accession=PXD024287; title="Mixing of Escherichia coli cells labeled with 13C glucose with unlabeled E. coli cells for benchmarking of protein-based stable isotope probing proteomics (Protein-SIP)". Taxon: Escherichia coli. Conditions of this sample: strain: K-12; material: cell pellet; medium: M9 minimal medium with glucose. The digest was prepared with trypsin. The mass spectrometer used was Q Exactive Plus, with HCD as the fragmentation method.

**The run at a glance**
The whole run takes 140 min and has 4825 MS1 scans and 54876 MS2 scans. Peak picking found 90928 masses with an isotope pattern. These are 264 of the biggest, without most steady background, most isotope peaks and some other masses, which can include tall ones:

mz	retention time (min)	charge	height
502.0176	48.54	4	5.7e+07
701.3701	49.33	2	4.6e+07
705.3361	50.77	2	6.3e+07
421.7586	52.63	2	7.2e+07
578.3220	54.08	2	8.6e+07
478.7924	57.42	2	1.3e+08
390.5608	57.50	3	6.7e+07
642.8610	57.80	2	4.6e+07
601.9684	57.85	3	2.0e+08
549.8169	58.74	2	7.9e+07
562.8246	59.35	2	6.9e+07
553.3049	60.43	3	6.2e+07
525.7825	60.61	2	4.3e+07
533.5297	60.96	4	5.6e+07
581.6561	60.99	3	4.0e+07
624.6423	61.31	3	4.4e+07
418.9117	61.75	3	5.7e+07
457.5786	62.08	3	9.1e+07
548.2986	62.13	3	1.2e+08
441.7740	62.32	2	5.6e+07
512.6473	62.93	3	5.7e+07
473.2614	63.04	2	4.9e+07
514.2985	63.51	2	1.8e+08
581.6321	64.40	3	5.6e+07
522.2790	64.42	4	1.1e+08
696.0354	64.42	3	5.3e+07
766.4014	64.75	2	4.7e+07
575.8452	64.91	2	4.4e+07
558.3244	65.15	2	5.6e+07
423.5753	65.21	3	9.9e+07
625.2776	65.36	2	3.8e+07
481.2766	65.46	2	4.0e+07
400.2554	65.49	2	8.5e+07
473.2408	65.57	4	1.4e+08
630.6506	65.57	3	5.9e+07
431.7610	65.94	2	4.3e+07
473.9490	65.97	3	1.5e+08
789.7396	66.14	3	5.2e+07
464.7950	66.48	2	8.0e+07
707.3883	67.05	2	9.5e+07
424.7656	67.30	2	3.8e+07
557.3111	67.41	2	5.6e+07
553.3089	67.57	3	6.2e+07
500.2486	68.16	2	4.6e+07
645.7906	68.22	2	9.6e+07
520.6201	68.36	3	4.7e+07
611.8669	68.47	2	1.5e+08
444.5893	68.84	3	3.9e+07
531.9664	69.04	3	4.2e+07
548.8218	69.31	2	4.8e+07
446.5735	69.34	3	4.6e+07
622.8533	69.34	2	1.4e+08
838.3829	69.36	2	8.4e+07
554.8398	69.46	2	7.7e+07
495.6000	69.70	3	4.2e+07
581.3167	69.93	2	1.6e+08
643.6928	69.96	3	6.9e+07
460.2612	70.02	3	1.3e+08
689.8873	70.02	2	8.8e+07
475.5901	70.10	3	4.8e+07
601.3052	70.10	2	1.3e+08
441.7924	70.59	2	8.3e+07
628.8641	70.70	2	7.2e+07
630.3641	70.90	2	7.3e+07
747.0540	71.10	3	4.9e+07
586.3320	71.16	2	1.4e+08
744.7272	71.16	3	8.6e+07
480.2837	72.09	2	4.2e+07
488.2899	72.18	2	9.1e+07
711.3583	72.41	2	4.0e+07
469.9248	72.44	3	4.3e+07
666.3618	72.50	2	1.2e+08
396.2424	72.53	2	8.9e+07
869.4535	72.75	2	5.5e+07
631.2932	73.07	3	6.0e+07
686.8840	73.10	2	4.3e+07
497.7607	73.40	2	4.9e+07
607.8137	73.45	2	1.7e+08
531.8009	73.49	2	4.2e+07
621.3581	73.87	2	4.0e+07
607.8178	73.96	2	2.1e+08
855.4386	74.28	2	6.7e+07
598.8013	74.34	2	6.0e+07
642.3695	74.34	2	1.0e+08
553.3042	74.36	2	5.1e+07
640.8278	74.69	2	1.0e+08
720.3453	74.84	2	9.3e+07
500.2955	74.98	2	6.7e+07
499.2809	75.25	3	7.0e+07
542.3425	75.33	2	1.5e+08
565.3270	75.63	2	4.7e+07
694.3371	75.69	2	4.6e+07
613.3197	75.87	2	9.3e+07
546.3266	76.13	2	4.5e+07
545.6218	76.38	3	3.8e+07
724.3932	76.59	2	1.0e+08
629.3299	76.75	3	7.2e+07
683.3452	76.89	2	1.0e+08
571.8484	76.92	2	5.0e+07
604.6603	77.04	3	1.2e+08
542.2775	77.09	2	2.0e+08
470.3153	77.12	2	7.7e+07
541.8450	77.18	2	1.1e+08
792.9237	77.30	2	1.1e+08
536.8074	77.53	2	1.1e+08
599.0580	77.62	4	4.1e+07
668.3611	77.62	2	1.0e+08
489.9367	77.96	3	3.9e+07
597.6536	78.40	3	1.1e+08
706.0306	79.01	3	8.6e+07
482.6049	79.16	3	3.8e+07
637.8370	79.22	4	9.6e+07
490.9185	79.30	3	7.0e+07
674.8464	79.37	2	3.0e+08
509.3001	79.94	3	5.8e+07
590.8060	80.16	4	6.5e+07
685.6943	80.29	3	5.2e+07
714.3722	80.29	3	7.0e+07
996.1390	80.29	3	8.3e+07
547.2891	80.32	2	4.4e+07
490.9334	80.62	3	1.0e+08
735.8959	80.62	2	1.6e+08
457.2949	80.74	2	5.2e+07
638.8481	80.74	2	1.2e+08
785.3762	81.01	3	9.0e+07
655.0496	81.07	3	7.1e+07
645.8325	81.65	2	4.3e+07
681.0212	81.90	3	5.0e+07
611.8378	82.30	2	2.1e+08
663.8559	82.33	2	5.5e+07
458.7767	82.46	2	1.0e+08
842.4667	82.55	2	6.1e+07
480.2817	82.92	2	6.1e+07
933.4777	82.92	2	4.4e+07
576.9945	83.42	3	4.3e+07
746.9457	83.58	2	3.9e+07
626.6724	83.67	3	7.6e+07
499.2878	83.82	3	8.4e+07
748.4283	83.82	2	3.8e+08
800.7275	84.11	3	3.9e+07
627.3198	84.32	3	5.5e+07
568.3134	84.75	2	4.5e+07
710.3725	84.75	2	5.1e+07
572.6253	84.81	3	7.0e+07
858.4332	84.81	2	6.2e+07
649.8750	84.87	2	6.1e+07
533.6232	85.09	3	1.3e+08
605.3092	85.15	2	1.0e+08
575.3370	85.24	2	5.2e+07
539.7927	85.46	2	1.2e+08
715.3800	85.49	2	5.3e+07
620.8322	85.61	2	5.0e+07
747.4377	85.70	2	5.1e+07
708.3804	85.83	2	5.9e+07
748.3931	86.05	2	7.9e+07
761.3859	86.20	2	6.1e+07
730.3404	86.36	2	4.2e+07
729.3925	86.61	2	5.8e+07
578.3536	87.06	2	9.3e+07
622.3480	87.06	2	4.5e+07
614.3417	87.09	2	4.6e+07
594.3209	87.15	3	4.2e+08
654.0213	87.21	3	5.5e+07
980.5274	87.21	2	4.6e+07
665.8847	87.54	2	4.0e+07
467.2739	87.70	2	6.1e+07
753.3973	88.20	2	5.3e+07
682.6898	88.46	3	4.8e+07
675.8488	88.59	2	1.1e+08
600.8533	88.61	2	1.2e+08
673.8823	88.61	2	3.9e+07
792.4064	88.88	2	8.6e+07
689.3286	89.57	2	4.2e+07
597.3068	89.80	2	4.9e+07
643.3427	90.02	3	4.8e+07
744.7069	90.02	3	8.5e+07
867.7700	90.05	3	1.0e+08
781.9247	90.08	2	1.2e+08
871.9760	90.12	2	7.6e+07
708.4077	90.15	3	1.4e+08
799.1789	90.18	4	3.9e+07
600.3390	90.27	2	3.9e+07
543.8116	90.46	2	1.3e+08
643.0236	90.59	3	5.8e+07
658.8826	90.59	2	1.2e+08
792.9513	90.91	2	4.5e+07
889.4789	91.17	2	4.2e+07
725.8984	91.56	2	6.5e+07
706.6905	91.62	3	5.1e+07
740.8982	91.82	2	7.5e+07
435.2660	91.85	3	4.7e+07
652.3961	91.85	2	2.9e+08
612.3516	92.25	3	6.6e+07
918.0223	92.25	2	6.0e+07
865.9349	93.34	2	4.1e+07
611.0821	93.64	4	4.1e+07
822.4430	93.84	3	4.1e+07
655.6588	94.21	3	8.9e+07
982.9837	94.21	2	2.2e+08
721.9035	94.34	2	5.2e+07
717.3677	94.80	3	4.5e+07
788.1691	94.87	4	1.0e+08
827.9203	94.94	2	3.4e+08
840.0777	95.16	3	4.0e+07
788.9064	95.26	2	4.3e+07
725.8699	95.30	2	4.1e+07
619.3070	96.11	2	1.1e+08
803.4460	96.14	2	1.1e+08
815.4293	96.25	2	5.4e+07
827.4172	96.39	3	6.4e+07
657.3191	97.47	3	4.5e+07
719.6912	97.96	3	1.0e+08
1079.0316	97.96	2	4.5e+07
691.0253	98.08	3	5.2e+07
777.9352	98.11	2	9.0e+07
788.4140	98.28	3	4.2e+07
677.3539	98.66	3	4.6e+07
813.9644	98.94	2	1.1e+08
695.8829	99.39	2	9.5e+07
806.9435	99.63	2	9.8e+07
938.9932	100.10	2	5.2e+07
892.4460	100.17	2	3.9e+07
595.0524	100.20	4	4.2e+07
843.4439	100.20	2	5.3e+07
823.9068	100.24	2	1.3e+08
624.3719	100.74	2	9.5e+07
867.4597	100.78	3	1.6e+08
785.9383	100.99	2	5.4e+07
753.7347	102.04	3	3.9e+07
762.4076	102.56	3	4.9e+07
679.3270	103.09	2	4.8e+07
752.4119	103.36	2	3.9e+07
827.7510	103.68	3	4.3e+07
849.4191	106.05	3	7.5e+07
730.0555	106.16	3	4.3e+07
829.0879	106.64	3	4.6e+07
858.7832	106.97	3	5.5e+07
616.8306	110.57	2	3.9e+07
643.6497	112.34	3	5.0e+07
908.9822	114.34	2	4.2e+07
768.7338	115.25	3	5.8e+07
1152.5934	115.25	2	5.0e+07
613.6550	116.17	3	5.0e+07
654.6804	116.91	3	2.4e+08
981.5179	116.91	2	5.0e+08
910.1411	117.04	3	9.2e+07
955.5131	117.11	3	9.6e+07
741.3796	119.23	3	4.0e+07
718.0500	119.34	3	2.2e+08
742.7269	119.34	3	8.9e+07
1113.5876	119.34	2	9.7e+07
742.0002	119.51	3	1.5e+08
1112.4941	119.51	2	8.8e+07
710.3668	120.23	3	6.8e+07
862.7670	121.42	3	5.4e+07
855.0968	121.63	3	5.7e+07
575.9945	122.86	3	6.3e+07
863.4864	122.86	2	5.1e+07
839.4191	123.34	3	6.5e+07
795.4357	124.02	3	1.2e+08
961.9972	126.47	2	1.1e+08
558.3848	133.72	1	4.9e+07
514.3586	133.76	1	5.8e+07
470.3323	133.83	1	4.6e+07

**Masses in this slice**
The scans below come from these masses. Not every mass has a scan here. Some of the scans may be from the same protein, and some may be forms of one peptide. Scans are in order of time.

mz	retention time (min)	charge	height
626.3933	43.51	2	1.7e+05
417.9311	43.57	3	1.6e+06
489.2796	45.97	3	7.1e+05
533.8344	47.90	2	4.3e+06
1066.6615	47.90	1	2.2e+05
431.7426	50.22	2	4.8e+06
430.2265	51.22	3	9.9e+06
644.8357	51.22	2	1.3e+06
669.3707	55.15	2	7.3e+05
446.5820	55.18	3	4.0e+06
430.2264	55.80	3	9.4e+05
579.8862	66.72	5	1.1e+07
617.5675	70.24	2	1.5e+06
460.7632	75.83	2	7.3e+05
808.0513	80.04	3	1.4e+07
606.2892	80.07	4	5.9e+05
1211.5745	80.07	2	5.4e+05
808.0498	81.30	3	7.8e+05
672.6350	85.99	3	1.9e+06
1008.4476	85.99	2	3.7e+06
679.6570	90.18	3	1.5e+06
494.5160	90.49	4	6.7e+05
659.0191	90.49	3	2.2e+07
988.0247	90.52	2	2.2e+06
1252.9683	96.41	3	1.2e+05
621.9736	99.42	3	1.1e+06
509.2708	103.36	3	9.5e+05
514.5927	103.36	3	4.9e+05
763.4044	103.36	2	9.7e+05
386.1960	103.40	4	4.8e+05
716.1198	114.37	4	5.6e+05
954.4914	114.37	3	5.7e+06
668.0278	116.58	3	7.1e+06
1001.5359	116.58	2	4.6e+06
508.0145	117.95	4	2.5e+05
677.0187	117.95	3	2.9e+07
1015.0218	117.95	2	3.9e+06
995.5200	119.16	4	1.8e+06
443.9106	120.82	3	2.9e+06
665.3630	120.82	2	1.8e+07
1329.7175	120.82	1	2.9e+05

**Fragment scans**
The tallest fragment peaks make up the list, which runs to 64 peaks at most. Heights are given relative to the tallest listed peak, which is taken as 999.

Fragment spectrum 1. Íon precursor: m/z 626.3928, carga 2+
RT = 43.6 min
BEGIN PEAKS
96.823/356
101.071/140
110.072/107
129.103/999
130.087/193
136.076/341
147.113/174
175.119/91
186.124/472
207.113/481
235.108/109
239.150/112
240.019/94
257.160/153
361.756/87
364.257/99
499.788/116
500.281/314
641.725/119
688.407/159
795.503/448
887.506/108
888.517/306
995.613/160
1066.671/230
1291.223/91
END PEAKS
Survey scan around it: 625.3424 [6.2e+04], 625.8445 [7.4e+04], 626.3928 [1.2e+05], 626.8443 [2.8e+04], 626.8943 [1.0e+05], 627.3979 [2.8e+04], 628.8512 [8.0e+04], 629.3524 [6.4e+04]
Matched peaks: y1 at 147.113, y7 at 795.503, y9 at 995.613, y10 at 1066.671, b2 at 186.124, b3 at 257.160, y1-H2O at 129.103, y1-NH3 at 130.087, b3-H2O at 239.150, immonium H at 110.072
Peptide matches:
- GKATVILAHTIK - 90%
Source protein: Pyruvate dehydrogenase E1 component (aceE, P0AFG9)

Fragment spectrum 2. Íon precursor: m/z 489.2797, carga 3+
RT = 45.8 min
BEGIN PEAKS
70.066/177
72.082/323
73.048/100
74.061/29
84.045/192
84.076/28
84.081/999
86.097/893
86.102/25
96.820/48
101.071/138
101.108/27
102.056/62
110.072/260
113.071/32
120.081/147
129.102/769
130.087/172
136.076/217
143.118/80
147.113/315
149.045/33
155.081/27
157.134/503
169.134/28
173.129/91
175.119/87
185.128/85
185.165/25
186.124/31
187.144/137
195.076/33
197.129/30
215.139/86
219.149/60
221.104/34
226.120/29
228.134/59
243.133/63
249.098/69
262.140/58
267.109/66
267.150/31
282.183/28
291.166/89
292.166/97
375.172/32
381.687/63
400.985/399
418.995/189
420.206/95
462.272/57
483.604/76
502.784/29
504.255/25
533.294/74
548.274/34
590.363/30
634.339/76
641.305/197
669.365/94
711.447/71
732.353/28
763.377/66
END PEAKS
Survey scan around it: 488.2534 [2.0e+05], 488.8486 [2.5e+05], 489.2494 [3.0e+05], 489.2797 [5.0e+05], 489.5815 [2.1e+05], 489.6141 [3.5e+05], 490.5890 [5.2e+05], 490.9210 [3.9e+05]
Matched peaks: y1 at 147.113, y1²⁺ at 74.061, y3 at 291.166, y4 at 420.206, y5 at 533.294, y5²⁺ at 267.150, y6 at 634.339, y7 at 763.377, y9²⁺ at 502.784, y12²⁺ at 669.365, b2 at 186.124, b4 at 462.272, b5 at 590.363, y1-H2O at 129.102, y1-NH3 at 130.087, b3-NH3 at 282.183, a1 at 101.108, p-NH3³⁺ at 483.604, immonium E-H2O at 84.045, immonium K-NH3 at 84.081, immonium L/I at 86.097, immonium E at 102.056, immonium Y at 136.076
Peptide matches:
- KGIYKLETIEGSK - 99%
Source protein: Pyruvate dehydrogenase E1 component (aceE, P0AFG9)

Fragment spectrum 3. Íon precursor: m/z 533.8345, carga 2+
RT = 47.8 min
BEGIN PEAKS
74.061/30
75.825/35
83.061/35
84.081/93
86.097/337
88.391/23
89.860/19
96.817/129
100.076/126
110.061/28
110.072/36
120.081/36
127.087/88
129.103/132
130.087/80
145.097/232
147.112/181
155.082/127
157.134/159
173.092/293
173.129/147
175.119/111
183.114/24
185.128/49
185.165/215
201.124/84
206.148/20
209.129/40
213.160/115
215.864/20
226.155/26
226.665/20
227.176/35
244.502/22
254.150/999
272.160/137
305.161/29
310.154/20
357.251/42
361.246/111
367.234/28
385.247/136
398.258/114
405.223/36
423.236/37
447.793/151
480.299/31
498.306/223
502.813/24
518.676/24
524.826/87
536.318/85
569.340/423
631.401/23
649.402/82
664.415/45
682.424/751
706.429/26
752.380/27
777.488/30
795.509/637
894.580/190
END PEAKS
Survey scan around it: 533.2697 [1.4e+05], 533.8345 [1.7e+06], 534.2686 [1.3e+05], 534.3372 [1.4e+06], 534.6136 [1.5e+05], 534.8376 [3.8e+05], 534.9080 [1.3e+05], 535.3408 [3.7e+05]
Matched peaks: y1 at 147.112, y3 at 361.246, y4 at 498.306, y5 at 569.340, y6 at 682.424, y7 at 795.509, y7²⁺ at 398.258, y8 at 894.580, y8²⁺ at 447.793, b2 at 173.092, b3 at 272.160, b4 at 385.247, b7 at 706.429, y1-H2O at 129.103, y1-NH3 at 130.087, y4-H2O at 480.299, y6-H2O at 664.415, y7-H2O at 777.488, b2-H2O at 155.082, b3-H2O at 254.150, b4-H2O at 367.234, a2 at 145.097, a4 at 357.251, p-H2O²⁺ at 524.826, internal-LA-CO at 157.134, internal-TV-CO at 173.129, internal-TV-H2O at 183.114, internal-LA at 185.128, internal-VI-CO at 185.165, internal-TV at 201.124, internal-VI at 213.160, internal-IL at 227.176, internal-LAHT at 423.236, immonium T at 74.061, immonium K-NH3 at 84.081, immonium L/I at 86.097, immonium H at 110.072
Peptide matches:
- ATVILAHTIK - 99%
Source protein: Pyruvate dehydrogenase E1 component (aceE, P0AFG9)

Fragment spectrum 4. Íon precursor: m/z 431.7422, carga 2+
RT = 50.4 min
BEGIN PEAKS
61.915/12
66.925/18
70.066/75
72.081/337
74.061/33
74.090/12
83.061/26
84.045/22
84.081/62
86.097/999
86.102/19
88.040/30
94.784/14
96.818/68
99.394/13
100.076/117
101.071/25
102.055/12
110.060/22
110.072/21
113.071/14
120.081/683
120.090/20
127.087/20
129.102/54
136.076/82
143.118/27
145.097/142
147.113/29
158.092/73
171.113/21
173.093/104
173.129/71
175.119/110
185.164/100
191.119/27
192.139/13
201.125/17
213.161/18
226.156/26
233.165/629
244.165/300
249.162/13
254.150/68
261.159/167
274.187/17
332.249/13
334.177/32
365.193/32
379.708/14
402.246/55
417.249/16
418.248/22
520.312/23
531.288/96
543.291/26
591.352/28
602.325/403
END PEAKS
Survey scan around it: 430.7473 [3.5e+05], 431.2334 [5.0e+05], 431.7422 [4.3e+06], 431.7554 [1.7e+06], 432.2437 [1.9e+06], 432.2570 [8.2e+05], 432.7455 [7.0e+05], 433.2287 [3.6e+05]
Matched peaks: y1 at 175.119, y2 at 274.187, y3 at 402.246, y4 at 531.288, y5 at 602.325, b2 at 261.159, y1-NH3 at 158.092, a2 at 233.165, immonium V at 72.081, immonium E-H2O at 84.045, immonium L/I at 86.097, immonium Q at 101.071, immonium E at 102.055, immonium F at 120.081
Peptide matches:
- LFAEQVR - 98%
Source protein: Pyruvate dehydrogenase E1 component (aceE, P0AFG9)

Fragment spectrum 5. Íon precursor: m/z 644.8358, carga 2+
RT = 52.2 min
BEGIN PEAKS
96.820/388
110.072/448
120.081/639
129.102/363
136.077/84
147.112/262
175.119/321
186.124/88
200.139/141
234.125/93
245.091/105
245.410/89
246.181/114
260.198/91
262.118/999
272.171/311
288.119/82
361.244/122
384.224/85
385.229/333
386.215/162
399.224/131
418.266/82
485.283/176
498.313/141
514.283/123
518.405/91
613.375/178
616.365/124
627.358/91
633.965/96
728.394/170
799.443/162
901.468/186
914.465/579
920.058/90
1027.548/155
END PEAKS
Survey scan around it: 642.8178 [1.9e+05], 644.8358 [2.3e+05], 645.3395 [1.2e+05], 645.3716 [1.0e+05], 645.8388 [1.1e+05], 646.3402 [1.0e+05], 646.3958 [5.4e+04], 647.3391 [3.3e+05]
Matched peaks: y1 at 175.119, y2 at 272.171, y3 at 386.215, y4 at 485.283, y5 at 613.375, y6 at 728.394, y7 at 799.443, y8 at 914.465, y9 at 1027.548, y9²⁺ at 514.283, b2 at 262.118, b2-NH3 at 245.091, a2 at 234.125, immonium F at 120.081
Peptide matches:
- FNIDADKVNPR - 99%
Source protein: Pyruvate dehydrogenase E1 component (aceE, P0AFG9)

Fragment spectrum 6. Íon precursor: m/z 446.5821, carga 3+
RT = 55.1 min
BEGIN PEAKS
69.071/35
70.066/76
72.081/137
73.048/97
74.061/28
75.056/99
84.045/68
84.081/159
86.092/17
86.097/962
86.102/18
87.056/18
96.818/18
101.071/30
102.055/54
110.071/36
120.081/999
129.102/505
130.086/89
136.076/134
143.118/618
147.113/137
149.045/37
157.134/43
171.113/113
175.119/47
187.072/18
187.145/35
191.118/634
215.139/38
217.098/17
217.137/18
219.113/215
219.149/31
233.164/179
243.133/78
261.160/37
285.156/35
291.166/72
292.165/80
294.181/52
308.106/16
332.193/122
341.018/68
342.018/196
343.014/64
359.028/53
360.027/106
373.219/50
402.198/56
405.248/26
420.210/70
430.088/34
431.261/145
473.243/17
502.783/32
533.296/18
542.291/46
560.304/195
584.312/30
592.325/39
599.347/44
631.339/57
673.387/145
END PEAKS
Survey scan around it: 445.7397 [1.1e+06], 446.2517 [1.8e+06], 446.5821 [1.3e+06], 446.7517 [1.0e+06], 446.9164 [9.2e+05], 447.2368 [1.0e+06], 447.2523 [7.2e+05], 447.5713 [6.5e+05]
Against scan 2, this peptide measures about 128.09 Da lighter. Recurring here: that scan's y1, y1²⁺, y3, y4, y5 and y9²⁺.
Matched peaks: y1 at 147.113, y1²⁺ at 74.061, y3 at 291.166, y4 at 420.210, y5 at 533.296, y9²⁺ at 502.783, y10²⁺ at 584.312, b2 at 171.113, y1-H2O at 129.102, y1-NH3 at 130.086, y4-H2O at 402.198, a2 at 143.118, internal-IYK at 405.248, immonium E-H2O at 84.045, immonium K-NH3 at 84.081, immonium L/I at 86.097, immonium E at 102.055, immonium Y at 136.076
Peptide matches:
- GIYKLETIEGSK - 99%
Source protein: Pyruvate dehydrogenase E1 component (aceE, P0AFG9)
Probable second peptide in the scan: AFIEVGQK (2+), giving b2 at 219.113, y3 at 332.193, y4 at 431.261, b5 at 560.304, y6 at 673.387

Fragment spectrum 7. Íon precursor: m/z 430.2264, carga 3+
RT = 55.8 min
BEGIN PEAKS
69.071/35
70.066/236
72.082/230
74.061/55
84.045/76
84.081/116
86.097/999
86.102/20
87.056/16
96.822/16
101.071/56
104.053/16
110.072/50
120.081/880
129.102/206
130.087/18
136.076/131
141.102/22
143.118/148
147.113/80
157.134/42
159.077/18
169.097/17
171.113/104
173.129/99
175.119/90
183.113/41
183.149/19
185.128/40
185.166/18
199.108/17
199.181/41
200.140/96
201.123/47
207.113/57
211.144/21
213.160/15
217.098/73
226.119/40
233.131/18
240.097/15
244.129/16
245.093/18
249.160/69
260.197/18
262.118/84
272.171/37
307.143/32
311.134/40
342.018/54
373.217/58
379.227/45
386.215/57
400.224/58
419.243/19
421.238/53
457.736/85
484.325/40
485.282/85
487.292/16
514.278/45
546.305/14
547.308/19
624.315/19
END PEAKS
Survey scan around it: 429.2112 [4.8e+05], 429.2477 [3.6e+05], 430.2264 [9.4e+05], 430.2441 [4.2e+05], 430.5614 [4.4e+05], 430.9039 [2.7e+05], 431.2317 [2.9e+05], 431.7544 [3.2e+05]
The same neutral mass as scan 5, in a different charge state, but 4 min later. Recurring here: scan 5's b2, y1, y2, y3, y4 and y9²⁺.
Matched peaks: y1 at 175.119, y2 at 272.171, y3 at 386.215, y4 at 485.282, y7²⁺ at 400.224, y8²⁺ at 457.736, y9²⁺ at 514.278, b2 at 262.118, b2-NH3 at 245.093, internal-DK at 244.129, immonium P at 70.066, immonium V at 72.082, immonium K-NH3 at 84.081, immonium L/I at 86.097, immonium N at 87.056, immonium F at 120.081
Peptide matches:
- FNIDADKVNPR - 99%
Source protein: Pyruvate dehydrogenase E1 component (aceE, P0AFG9)

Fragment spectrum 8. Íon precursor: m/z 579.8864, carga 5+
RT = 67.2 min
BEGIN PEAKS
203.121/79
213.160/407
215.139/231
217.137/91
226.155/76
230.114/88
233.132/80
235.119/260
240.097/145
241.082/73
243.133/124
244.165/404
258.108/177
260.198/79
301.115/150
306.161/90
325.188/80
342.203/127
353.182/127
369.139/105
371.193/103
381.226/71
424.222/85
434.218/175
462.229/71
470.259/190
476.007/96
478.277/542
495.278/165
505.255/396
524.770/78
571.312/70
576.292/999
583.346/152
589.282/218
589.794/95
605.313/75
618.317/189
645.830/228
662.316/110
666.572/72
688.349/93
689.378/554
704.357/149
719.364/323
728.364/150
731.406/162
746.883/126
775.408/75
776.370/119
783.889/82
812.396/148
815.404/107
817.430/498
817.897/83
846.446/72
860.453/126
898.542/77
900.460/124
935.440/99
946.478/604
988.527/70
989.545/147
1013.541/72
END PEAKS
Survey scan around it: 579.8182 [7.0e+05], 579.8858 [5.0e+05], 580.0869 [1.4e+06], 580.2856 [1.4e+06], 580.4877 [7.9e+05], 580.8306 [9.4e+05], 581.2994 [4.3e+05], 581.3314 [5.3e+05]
Matched peaks: y2 at 244.165, y3 at 381.226, y4 at 478.277, y7 at 815.404, b2 at 215.139, y2-H2O at 226.155, b3-H2O at 325.188, internal-EQL-H2O at 353.182, internal-EQL at 371.193
Peptide matches:
- LTQEQLDNFRQEVHGN[Deamidated]GLSSYPHPK - 55%
- LTQEQLDN[Deamidated]FRQEVHGNGLSSYPHPK - 15%
The fragments leave the site open.
Source protein: Pyruvate dehydrogenase E1 component (aceE, P0AFG9), if the peptide is right

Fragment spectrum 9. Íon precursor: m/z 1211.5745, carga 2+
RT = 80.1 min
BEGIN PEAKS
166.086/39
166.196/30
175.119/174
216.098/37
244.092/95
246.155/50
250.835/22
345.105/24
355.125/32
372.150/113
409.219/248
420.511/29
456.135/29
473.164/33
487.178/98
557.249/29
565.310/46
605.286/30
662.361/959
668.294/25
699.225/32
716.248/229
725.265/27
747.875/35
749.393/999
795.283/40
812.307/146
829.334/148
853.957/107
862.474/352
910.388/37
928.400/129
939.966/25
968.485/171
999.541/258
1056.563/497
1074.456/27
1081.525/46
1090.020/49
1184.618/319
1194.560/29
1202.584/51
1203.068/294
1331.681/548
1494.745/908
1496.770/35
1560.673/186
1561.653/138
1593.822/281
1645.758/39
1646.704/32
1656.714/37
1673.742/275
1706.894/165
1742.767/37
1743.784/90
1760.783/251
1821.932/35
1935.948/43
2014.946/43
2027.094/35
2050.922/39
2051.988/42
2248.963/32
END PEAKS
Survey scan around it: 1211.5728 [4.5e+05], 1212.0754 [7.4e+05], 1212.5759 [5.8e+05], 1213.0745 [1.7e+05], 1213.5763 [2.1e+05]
Matched peaks: y1 at 175.119, y2 at 246.155, y3 at 409.219, y5 at 565.310, y6 at 662.361, y7 at 749.393, y8 at 862.474, y9 at 999.541, y10 at 1056.563, y11 at 1184.618, y12 at 1331.681, y13 at 1494.745, y13²⁺ at 747.875, y14 at 1593.822, y15 at 1706.894, y15²⁺ at 853.957, y16 at 1821.932, y17²⁺ at 939.966, y18 at 1935.948, y18²⁺ at 968.485, y20²⁺ at 1090.020, b2 at 244.092, b3 at 372.150, b4 at 487.178, b7 at 716.248, b8 at 829.334, b9 at 928.400, b14 at 1560.673, b15 at 1673.742, b16 at 1760.783, y20-NH3²⁺ at 1081.525, b3-NH3 at 355.125, b7-NH3 at 699.225, b8-NH3 at 812.307, b9-H2O at 910.388, b10-NH3 at 1074.456, b15-NH3 at 1656.714, b16-H2O at 1742.767, b16-NH3 at 1743.784, a2 at 216.098, a15 at 1645.758, p-H2O²⁺ at 1202.584, p-NH3²⁺ at 1203.068, internal-DGGD at 345.105
Peptide matches:
- NEQDGGDLVYFQGHISPGVYAR - 99%
Source protein: Pyruvate dehydrogenase E1 component (aceE, P0AFG9)

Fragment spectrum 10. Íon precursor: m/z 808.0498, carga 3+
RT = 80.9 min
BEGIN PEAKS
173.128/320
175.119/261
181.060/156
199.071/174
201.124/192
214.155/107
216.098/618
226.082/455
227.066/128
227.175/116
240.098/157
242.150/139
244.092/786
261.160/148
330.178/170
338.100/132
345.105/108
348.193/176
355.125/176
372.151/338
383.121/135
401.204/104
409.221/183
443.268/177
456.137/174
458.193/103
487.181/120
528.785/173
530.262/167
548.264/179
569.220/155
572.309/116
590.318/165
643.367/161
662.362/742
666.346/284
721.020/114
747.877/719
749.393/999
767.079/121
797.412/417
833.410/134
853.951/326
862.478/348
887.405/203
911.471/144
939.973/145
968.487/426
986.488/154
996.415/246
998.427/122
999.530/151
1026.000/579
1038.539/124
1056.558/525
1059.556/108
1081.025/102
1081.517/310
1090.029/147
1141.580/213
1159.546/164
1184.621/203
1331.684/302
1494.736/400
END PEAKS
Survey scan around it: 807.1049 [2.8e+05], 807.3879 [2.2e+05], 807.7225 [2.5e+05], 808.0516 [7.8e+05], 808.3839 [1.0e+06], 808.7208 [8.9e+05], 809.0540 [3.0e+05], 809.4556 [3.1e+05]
Same neutral mass as scan 9, in a different charge state. Recurring here: that scan's y11, y12, y13, y13²⁺, y15²⁺, y17²⁺, y18²⁺ and y20²⁺.
Matched peaks: y1 at 175.119, y3 at 409.221, y6 at 662.362, y7 at 749.393, y8 at 862.478, y9 at 999.530, y10 at 1056.558, y10²⁺ at 528.785, y11 at 1184.621, y12 at 1331.684, y12²⁺ at 666.346, y13 at 1494.736, y13²⁺ at 747.877, y14²⁺ at 797.412, y15²⁺ at 853.951, y16²⁺ at 911.471, y17²⁺ at 939.973, y18²⁺ at 968.487, y19²⁺ at 1026.000, y20²⁺ at 1090.029, b2 at 244.092, b3 at 372.151, b4 at 487.181, y10-H2O at 1038.539, y20-H2O²⁺ at 1081.025, y20-NH3²⁺ at 1081.517, b2-H2O at 226.082, b2-NH3 at 227.066, b3-NH3 at 355.125, a2 at 216.098, internal-IS-CO at 173.128, internal-IS at 201.124, internal-DGGD at 345.105
Peptide matches:
- NEQDGGDLVYFQGHISPGVYAR - 99%
Source protein: Pyruvate dehydrogenase E1 component (aceE, P0AFG9)

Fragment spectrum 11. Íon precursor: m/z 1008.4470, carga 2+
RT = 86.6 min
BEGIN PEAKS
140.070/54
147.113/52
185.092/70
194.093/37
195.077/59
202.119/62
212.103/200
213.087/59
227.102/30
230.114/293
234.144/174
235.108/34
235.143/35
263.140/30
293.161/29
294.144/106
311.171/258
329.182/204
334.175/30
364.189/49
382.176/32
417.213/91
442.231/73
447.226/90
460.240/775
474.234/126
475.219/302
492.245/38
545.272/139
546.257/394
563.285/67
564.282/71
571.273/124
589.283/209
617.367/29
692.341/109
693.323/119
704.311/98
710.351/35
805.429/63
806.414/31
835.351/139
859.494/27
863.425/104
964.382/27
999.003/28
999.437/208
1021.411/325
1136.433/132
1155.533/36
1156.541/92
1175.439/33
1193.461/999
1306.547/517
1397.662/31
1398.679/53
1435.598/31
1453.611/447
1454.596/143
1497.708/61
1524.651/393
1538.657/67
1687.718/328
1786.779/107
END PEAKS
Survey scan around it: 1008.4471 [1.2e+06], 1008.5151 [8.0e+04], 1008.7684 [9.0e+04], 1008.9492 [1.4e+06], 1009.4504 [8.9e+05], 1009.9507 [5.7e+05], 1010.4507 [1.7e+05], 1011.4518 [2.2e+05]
Matched peaks: y1 at 147.113, y2 at 234.144, y4 at 460.240, y5 at 589.283, y6 at 704.311, y7 at 835.351, y9 at 1021.411, y10 at 1136.433, y11 at 1193.461, y12 at 1306.547, y13 at 1453.611, y14 at 1524.651, y15 at 1687.718, y16 at 1786.779, b2 at 230.114, b3 at 329.182, b4 at 492.245, b5 at 563.285, b6 at 710.351, y4-H2O at 442.231, y5-H2O at 571.273, y13-H2O at 1435.598, b2-H2O at 212.103, b2-NH3 at 213.087, b3-H2O at 311.171, b4-H2O at 474.234, b4-NH3 at 475.219, b5-H2O at 545.272, b5-NH3 at 546.257, b6-H2O at 692.341, b6-NH3 at 693.323, b7-H2O at 805.429, b7-NH3 at 806.414, b8-NH3 at 863.425, b14-H2O at 1538.657, a2 at 202.119, p-H2O²⁺ at 999.437, internal-EP at 227.102, internal-YA at 235.108, internal-VY-CO at 235.143, internal-VY at 263.140, internal-VYA at 334.175, internal-TVY at 364.189, internal-YAF at 382.176
Peptide matches:
- QTVYAFLGDGEMDEPESK - 99%
Source protein: Pyruvate dehydrogenase E1 component (aceE, P0AFG9)

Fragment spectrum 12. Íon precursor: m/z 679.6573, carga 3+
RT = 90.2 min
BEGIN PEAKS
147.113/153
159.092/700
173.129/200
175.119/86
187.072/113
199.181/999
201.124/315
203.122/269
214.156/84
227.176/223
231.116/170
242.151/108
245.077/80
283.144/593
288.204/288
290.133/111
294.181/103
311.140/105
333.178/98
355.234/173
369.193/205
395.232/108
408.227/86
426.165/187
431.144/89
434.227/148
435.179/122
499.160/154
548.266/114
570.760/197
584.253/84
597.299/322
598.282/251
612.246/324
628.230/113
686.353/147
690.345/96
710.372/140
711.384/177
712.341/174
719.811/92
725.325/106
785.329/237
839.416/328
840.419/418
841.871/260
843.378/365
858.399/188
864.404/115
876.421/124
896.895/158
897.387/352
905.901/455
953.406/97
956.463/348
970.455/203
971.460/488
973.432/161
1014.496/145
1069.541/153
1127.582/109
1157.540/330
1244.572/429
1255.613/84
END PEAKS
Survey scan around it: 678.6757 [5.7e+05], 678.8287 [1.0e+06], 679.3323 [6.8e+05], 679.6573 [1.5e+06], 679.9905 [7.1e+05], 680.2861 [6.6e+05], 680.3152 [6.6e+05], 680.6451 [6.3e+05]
Matched peaks: y1 at 147.113, y2 at 294.181, y3 at 395.232, y5 at 686.353, y7 at 858.399, y8 at 973.432, y12²⁺ at 719.811, y13²⁺ at 785.329, y14²⁺ at 841.871, y15²⁺ at 905.901, b2 at 227.176, b3 at 355.234, y15-H2O²⁺ at 896.895, y15-NH3²⁺ at 897.387, a2 at 199.181
Peptide matches:
- LIQLMNETVDGDYQTFK + a sodium ion in place of a proton (+21.982 Da) (site open) - 90%
Source protein: Pyruvate dehydrogenase E1 component (aceE, P0AFG9)

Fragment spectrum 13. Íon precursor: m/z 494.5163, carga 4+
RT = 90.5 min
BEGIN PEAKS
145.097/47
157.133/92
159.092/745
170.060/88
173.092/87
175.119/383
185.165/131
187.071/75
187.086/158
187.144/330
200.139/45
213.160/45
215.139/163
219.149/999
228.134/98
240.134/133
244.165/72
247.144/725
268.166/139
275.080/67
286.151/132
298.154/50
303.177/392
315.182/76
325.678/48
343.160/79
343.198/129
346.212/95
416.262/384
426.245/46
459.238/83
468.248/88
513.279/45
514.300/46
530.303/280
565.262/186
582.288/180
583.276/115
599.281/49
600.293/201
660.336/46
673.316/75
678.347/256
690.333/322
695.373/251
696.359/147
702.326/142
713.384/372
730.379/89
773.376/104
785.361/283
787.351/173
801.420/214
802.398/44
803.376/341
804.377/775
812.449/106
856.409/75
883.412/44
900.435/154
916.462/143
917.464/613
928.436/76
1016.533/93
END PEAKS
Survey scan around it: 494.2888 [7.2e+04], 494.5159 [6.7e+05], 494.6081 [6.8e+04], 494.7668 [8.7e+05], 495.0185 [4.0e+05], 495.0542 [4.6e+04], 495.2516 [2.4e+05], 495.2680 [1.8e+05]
Matched peaks: y1 at 175.119, y2 at 303.177, y3 at 416.262, y4 at 530.303, y5 at 690.333, y6 at 804.377, y7 at 917.464, y7²⁺ at 459.238, y8 at 1016.533, b5 at 600.293, b6 at 713.384, b7 at 812.449, y2-NH3 at 286.151, y4-NH3 at 513.279, y5-NH3 at 673.316, y6-NH3 at 787.351, y7-NH3 at 900.435, b2-H2O at 240.134, b4-H2O at 468.248, b5-H2O at 582.288, b5-NH3 at 583.276, b6-H2O at 695.373, b6-NH3 at 696.359, internal-LV-CO at 185.165, internal-NL-CO at 200.139, internal-LV at 213.160, internal-VF-CO at 219.149, internal-NL at 228.134, internal-VF at 247.144, internal-NC[Carbamidomethyl] at 275.080, internal-LDN at 343.160, internal-VFV at 346.212
Peptide matches:
- EKLDNLVFVINC[Carbamidomethyl]NLQR - 99%
Source protein: Pyruvate dehydrogenase E1 component (aceE, P0AFG9)

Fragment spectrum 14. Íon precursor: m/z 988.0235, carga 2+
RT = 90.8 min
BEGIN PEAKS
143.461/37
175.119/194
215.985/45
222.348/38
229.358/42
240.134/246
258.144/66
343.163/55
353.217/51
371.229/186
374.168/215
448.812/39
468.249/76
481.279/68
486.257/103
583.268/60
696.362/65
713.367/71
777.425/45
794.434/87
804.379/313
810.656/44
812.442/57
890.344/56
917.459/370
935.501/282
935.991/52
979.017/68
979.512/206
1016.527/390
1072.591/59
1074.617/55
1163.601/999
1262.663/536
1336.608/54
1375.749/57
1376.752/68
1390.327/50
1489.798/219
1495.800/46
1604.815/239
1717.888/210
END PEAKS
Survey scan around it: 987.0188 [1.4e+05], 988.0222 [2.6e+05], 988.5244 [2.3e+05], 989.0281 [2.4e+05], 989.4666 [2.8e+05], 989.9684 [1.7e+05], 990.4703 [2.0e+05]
The same neutral mass as scan 13, in a different charge state and at about the same time. Recurring here: scan 13's b7, y1, y6, y7 and y8.
Matched peaks: y1 at 175.119, y6 at 804.379, y7 at 917.459, y8 at 1016.527, y9 at 1163.601, y10 at 1262.663, y11 at 1375.749, y12 at 1489.798, y13 at 1604.815, y14 at 1717.888, b2 at 258.144, b3 at 371.229, b4 at 486.257, b7 at 812.442, b2-H2O at 240.134, b3-H2O at 353.217, b4-H2O at 468.249, b5-NH3 at 583.268, b6-NH3 at 696.362, b7-H2O at 794.434, p-H2O²⁺ at 979.017, p-NH3²⁺ at 979.512, internal-LDN at 343.163, y11 13C at 1376.752
Peptide matches:
- EKLDNLVFVINC[Carbamidomethyl]NLQR - 99%
Source protein: Pyruvate dehydrogenase E1 component (aceE, P0AFG9)

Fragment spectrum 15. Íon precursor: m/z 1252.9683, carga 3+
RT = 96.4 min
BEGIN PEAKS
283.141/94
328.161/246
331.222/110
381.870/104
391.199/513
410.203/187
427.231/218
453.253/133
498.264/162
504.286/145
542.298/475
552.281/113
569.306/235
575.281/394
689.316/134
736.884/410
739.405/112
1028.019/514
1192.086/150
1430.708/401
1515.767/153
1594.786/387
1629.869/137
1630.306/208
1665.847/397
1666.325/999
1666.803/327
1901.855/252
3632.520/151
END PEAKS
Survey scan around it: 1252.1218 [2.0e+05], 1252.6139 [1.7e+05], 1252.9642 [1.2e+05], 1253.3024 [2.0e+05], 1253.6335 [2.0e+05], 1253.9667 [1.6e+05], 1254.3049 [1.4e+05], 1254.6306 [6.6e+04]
Matched peaks: y2 at 331.222, y9²⁺ at 542.298, y12²⁺ at 736.884, y17²⁺ at 1028.019, y20²⁺ at 1192.086, y24²⁺ at 1430.708, y26²⁺ at 1515.767, y28²⁺ at 1594.786, y29²⁺ at 1630.306, y30²⁺ at 1665.847, b4 at 328.161, b5 at 427.231, b6 at 498.264, b7 at 569.306, b5-NH3 at 410.203, b7-NH3 at 552.281, internal-NYI at 391.199
Peptide matches:
- GGVNVAAGTGISNYINTIPVEEQPEYPGNLELERR - 90%
Source protein: Pyruvate dehydrogenase E1 component (aceE, P0AFG9)

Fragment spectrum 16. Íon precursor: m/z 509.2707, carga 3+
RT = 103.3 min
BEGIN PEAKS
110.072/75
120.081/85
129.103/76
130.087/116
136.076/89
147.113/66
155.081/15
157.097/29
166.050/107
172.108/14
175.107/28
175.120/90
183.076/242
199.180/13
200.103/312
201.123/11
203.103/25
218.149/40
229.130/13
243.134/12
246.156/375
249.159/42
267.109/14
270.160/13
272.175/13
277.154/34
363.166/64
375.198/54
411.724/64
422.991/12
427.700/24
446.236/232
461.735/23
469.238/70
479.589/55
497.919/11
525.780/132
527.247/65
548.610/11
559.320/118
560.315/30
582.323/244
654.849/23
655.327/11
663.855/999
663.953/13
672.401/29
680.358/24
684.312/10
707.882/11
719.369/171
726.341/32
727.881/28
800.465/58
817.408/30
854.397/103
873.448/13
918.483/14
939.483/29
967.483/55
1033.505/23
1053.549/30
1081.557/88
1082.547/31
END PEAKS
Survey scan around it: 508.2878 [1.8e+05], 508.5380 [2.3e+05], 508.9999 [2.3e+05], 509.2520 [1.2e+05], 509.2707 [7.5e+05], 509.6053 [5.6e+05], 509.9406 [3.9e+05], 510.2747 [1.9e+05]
Matched peaks: y1 at 175.120, y2 at 246.156, y3 at 375.198, y4 at 446.236, y5 at 559.320, y6 at 672.401, y7 at 800.465, y8²⁺ at 469.238, y9²⁺ at 525.780, y10²⁺ at 582.323, y11²⁺ at 663.855, y12²⁺ at 727.881, b2 at 200.103, b3 at 363.166, b6 at 726.341, b7 at 854.397, b8 at 967.483, y2-NH3 at 229.130, y11-H2O²⁺ at 654.849, y12-NH3²⁺ at 719.369, b2-NH3 at 183.076, a2 at 172.108, internal-YL-CO at 249.159, internal-YL at 277.154, internal-YLID[Cation:Na] at 527.247, immonium Y at 136.076
Peptide matches:
- AQYLIDQLLAEAR and a sodium ion in place of a proton (+21.982 Da), position not fixed by the fragments - 90%
Source protein: Pyruvate dehydrogenase E1 component (aceE, P0AFG9)

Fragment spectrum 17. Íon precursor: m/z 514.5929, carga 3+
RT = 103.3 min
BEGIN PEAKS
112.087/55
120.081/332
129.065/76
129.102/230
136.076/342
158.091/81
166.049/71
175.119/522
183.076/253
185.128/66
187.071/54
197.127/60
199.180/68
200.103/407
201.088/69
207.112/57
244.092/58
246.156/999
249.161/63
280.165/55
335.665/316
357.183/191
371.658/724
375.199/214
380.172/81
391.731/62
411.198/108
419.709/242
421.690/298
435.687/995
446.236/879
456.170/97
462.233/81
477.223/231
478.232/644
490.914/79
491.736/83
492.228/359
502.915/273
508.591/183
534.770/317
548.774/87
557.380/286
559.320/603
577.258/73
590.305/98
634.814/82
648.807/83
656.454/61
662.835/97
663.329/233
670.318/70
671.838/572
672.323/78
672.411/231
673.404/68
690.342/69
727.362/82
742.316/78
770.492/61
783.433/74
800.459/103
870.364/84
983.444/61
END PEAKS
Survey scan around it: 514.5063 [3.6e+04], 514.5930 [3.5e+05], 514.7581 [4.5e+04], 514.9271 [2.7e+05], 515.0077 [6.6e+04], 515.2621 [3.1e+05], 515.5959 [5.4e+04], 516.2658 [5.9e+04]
Against scan 16, this peptide measures about 15.97 Da heavier. The peaks in common include that scan's b2, y1, y2, y3, y4, y5, y6 and y7. Moved by the same mass, divided by the ion's charge: scan 16's b6 to 742.316, b7 to 870.364, b8 to 983.444, y8²⁺ to 477.223, y10²⁺ to 590.305.
Matched peaks: y1 at 175.119, y2 at 246.156, y3 at 375.199, y4 at 446.236, y5 at 559.320, y5²⁺ at 280.165, y6 at 672.411, y7 at 800.459, y8²⁺ at 477.223, y10²⁺ at 590.305, y11²⁺ at 671.838, y12³⁺ at 490.914, b2 at 200.103, b6 at 742.316, b7 at 870.364, b8 at 983.444, y1-NH3 at 158.091, y7-NH3 at 783.433, y7-H2O²⁺ at 391.731, y11-H2O²⁺ at 662.835, y11-NH3²⁺ at 663.329, y12-NH3²⁺ at 727.362, b2-NH3 at 183.076, p-H2O³⁺ at 508.591, internal-LA at 185.128, internal-AE at 201.088, immonium R-NH3 at 112.087, immonium Y at 136.076
Peptide matches:
- AQYLIDQLLAEAR, carrying a calcium ion in place of two protons (+37.947 Da) at an undetermined site - 90%
Source protein: Pyruvate dehydrogenase E1 component (aceE, P0AFG9)

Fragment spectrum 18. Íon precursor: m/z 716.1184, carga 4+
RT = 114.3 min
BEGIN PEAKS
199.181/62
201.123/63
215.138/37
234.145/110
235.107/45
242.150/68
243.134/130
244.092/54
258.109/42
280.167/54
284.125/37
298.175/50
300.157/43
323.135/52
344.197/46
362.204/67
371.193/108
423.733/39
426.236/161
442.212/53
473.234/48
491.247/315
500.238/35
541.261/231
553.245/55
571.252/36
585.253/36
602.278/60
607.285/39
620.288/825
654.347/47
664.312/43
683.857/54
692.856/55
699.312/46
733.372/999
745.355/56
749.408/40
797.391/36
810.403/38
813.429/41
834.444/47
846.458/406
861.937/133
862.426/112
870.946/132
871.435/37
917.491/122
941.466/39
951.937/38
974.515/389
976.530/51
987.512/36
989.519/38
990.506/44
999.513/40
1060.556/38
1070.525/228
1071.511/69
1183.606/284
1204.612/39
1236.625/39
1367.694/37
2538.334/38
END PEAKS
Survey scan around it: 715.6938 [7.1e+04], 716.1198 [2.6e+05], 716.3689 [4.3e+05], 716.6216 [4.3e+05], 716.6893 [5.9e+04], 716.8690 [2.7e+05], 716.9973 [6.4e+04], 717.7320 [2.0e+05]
Matched peaks: y2 at 234.145, y3 at 362.204, y4 at 491.247, y5 at 620.288, y6 at 733.372, y7 at 846.458, y7²⁺ at 423.733, y8 at 917.491, y9 at 974.515, y11 at 1236.625, b12²⁺ at 692.856, b13²⁺ at 749.408, b14²⁺ at 813.429, b15²⁺ at 870.946, y3-H2O at 344.197, y4-H2O at 473.234, y5-H2O at 602.278, b3-NH3 at 323.135, b5-NH3 at 571.252, b6-H2O at 699.312, b8-NH3 at 941.466, b9-NH3 at 1070.525, b10-NH3 at 1183.606, b12-NH3 at 1367.694, b12-H2O²⁺ at 683.857, b15-H2O²⁺ at 861.937, b15-NH3²⁺ at 862.426, b18-H2O²⁺ at 999.513, internal-SL at 201.123, internal-LE-CO at 215.138, internal-LQ at 242.150, internal-LE at 243.134, internal-QD at 244.092, internal-EQ at 258.109, internal-LPS-H2O at 280.167, internal-LPS at 298.175, internal-PSLQ at 426.236, internal-LEEQ at 500.238, internal-PSLQD at 541.261
Peptide matches:
- QPNFTEKLELPSLQDFGALLEEQSK - 99%
Source protein: Pyruvate dehydrogenase E1 component (aceE, P0AFG9)

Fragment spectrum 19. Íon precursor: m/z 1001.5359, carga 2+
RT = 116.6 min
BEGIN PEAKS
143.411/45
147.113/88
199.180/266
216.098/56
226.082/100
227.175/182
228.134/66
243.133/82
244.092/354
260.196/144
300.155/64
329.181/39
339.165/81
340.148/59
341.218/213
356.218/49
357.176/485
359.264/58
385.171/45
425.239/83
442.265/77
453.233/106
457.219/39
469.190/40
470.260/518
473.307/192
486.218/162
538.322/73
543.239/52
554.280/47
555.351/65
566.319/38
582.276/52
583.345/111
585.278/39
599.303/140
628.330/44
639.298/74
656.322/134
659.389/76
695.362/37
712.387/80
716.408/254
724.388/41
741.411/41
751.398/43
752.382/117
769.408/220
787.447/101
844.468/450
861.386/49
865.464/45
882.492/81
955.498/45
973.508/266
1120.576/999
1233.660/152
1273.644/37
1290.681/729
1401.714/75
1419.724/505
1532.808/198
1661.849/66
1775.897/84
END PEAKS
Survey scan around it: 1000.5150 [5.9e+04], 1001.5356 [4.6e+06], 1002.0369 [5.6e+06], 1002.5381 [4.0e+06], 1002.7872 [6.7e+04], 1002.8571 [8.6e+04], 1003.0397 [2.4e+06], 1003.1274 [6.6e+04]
Matched peaks: y1 at 147.113, y2 at 260.196, y3 at 359.264, y4 at 473.307, y5 at 659.389, y6 at 716.408, y7 at 787.447, y8 at 844.468, y9 at 973.508, y10 at 1120.576, y11 at 1233.660, y12 at 1290.681, y13 at 1419.724, y14 at 1532.808, y15 at 1661.849, y16 at 1775.897, b2 at 227.175, b3 at 341.218, b4 at 470.260, b5 at 583.345, b6 at 712.387, b7 at 769.408, b8 at 882.492, y9-H2O at 955.498, y12-NH3 at 1273.644, y13-H2O at 1401.714, b4-NH3 at 453.233, b5-NH3 at 566.319, b6-NH3 at 695.362, b7-H2O at 751.398, b7-NH3 at 752.382, b8-NH3 at 865.464, a2 at 199.180, a4 at 442.265, a5 at 555.351, a7 at 741.411, internal-NE-CO at 216.098, internal-NE-H2O at 226.082, internal-IN at 228.134, internal-EL at 243.133, internal-NE at 244.092, internal-LEG at 300.155, internal-INE-H2O at 339.165, internal-INE at 357.176, internal-GWNV at 457.219, internal-NELE at 486.218
Peptide matches:
- IINELEGIFEGAGWNVIK - 99%
Source protein: Pyruvate dehydrogenase E1 component (aceE, P0AFG9)

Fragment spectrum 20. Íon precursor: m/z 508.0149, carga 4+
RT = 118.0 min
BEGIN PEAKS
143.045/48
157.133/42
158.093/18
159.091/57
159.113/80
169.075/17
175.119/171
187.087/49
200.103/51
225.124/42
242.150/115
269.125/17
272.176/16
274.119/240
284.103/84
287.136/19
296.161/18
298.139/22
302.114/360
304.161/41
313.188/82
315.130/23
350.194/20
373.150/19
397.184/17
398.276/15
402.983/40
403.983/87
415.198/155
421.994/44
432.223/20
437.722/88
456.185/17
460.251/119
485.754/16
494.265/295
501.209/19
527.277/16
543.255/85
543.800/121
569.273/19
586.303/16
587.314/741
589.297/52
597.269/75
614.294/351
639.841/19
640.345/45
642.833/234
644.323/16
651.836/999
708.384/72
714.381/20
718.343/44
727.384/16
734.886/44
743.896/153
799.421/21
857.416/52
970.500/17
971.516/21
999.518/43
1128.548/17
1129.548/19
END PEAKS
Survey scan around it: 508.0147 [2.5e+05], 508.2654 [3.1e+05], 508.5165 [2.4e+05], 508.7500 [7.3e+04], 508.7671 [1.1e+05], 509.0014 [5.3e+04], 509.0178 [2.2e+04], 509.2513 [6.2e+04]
Matched peaks: y1 at 175.119, y2 at 304.161, y4 at 460.251, y5 at 589.297, y6 at 718.343, y7²⁺ at 437.722, y8²⁺ at 494.265, y9²⁺ at 543.800, y10²⁺ at 587.314, y11²⁺ at 651.836, y12²⁺ at 708.384, y13²⁺ at 743.896, b2 at 302.114, b3 at 415.198, b4 at 543.255, b5 at 614.294, b6 at 727.384, y1-NH3 at 158.093, y2-NH3 at 287.136, y7-NH3 at 857.416, y8-NH3 at 970.500, y8-NH3²⁺ at 485.754, y11-H2O²⁺ at 642.833, y13-H2O²⁺ at 734.886, y14-NH3²⁺ at 799.421, b2-H2O at 284.103, b3-H2O at 397.184, b5-NH3 at 597.269, a2 at 274.119, a5 at 586.303, internal-QA at 200.103, internal-LQ at 242.150, internal-LQA at 313.188, immonium W at 159.091
Peptide matches:
- DWLQAIESVIREEGVER - 99%
Source protein: Pyruvate dehydrogenase E1 component (aceE, P0AFG9)

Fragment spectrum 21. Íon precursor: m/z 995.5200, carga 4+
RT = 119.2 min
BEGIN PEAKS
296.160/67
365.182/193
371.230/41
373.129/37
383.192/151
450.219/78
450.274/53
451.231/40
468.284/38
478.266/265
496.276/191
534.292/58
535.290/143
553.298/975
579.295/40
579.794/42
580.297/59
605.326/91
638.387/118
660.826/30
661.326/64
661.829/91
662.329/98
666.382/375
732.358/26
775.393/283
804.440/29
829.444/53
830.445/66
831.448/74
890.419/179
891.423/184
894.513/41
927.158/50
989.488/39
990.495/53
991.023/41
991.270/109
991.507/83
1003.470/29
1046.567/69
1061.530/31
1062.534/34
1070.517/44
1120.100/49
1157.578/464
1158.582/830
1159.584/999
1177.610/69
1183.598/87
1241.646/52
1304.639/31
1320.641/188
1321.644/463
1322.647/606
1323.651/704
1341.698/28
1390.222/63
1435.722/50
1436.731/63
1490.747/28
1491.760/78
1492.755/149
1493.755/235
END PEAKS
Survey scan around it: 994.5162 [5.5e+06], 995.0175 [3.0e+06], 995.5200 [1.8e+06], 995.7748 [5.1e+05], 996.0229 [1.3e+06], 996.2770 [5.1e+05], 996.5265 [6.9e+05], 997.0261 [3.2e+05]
Matched peaks: y8 at 894.513, y19²⁺ at 1046.567, y20²⁺ at 1120.100, y21²⁺ at 1177.610, y22²⁺ at 1241.646, y24²⁺ at 1341.698, y25²⁺ at 1390.222, y25³⁺ at 927.158, b26³⁺ at 991.507, b9-NH3 at 1070.517, b10-NH3 at 1183.598, b14-H2O²⁺ at 804.440, p-H2O⁴⁺ at 991.023, p-NH3⁴⁺ at 991.270
Peptide matches:
- QPNFTEKLELPSLQDFGALLEEQSKEISTTIAFVR - 60%
Source protein: Pyruvate dehydrogenase E1 component (aceE, P0AFG9), if the peptide is right

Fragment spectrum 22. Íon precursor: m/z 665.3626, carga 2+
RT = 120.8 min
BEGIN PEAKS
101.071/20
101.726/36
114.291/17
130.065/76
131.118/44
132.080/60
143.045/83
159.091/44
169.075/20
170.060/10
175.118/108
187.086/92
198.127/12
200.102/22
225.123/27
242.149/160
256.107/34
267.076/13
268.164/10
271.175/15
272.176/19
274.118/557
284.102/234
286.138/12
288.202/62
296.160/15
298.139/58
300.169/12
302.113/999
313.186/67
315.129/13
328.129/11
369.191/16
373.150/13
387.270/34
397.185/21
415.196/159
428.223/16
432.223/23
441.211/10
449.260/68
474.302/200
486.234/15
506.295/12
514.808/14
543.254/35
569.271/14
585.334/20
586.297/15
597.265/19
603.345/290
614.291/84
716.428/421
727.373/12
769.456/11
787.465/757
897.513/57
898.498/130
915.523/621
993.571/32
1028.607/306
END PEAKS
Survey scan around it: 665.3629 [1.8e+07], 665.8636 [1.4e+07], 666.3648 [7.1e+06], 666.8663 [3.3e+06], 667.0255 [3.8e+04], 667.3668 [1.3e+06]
Relative to scan 20, this peptide measures about 699.32 Da lighter. Recurring here: that scan's b2, b3, b4, b5, b6 and y1.
Matched peaks: y1 at 175.118, y2 at 288.202, y3 at 387.270, y4 at 474.302, y5 at 603.345, y6 at 716.428, y7 at 787.465, y8 at 915.523, y9 at 1028.607, y9²⁺ at 514.808, b2 at 302.113, b3 at 415.196, b4 at 543.254, b5 at 614.291, b6 at 727.373, y2-NH3 at 271.175, y5-H2O at 585.334, y7-H2O at 769.456, y8-H2O at 897.513, y8-NH3 at 898.498, y8-H2O²⁺ at 449.260, y9-NH3²⁺ at 506.295, b2-H2O at 284.102, b3-H2O at 397.185, b5-NH3 at 597.265, a2 at 274.118, a5 at 586.297, internal-QA at 200.102, internal-LQ at 242.149, internal-WL-CO at 272.176, internal-WL at 300.169, internal-LQA at 313.186, immonium Q at 101.071, immonium W at 159.091
Peptide matches:
- DWLQAIESVIR - 99%
Source protein: Pyruvate dehydrogenase E1 component (aceE, P0AFG9)

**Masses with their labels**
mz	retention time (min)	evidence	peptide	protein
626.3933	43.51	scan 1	GKATVILAHTIK	aceE
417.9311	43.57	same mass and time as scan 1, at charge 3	GKATVILAHTIK	aceE
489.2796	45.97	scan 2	KGIYKLETIEGSK	aceE
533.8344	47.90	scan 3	ATVILAHTIK	aceE
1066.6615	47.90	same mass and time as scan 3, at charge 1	ATVILAHTIK	aceE
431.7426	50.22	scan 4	LFAEQVR	aceE
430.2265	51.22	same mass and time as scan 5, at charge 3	FNIDADKVNPR	aceE
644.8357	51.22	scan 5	FNIDADKVNPR	aceE
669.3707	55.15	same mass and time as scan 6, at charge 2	GIYKLETIEGSK	aceE
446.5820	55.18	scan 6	GIYKLETIEGSK	aceE
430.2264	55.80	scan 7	FNIDADKVNPR	aceE
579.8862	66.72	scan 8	LTQEQLDNFRQEVHGN[Deamidated]GLSSYPHPK (uncertain)	aceE, if the peptide is right
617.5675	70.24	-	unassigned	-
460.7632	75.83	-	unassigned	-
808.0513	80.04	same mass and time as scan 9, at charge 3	NEQDGGDLVYFQGHISPGVYAR	aceE
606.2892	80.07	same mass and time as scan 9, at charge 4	NEQDGGDLVYFQGHISPGVYAR	aceE
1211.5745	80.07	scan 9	NEQDGGDLVYFQGHISPGVYAR	aceE
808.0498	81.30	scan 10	NEQDGGDLVYFQGHISPGVYAR	aceE
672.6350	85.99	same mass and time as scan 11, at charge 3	QTVYAFLGDGEMDEPESK	aceE
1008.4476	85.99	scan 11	QTVYAFLGDGEMDEPESK	aceE
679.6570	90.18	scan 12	LIQLMNETVDGDYQTFK with a sodium ion in place of a proton (+21.982 Da) (unlocalised)	aceE
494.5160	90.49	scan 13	EKLDNLVFVINC[Carbamidomethyl]NLQR	aceE
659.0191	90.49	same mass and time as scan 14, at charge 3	EKLDNLVFVINC[Carbamidomethyl]NLQR	aceE
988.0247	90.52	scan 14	EKLDNLVFVINC[Carbamidomethyl]NLQR	aceE
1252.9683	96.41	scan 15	GGVNVAAGTGISNYINTIPVEEQPEYPGNLELERR	aceE
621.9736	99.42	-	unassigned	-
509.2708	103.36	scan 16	AQYLIDQLLAEAR plus a sodium ion in place of a proton (+21.982 Da), site not determined	aceE
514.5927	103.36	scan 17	AQYLIDQLLAEAR, carrying a calcium ion in place of two protons (+37.947 Da) at an undetermined site	aceE
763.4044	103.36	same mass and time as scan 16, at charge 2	AQYLIDQLLAEAR + a sodium ion in place of a proton (+21.982 Da) (site open)	aceE
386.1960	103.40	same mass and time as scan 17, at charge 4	AQYLIDQLLAEAR, carrying a calcium ion in place of two protons (+37.947 Da) at an undetermined site	aceE
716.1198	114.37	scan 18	QPNFTEKLELPSLQDFGALLEEQSK	aceE
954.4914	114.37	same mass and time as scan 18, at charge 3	QPNFTEKLELPSLQDFGALLEEQSK	aceE
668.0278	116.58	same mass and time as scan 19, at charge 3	IINELEGIFEGAGWNVIK	aceE
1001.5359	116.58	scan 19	IINELEGIFEGAGWNVIK	aceE
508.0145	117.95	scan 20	DWLQAIESVIREEGVER	aceE
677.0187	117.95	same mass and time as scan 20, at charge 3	DWLQAIESVIREEGVER	aceE
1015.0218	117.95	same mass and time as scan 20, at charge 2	DWLQAIESVIREEGVER	aceE
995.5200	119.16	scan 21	QPNFTEKLELPSLQDFGALLEEQSKEISTTIAFVR (uncertain)	aceE, if the peptide is right
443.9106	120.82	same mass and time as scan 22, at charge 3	DWLQAIESVIR	aceE
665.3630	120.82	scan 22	DWLQAIESVIR	aceE
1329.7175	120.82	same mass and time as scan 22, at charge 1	DWLQAIESVIR	aceE

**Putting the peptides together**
- Scans 1, 2, 3, 4, 5, 6, 7, 9, 10, 11, 12, 13, 14, 15, 16, 17, 18, 19, 20 and 22: 16 peptides of Pyruvate dehydrogenase E1 component (aceE, P0AFG9). These scans cover residues 16-45, 47-81, 130-151, 223-240, 249-264, 275-292, 311-327, 382-393, 467-491, 712-724, 807-813 and 875-885 of its 887 residues. Scans 8 and 21 may belong here too.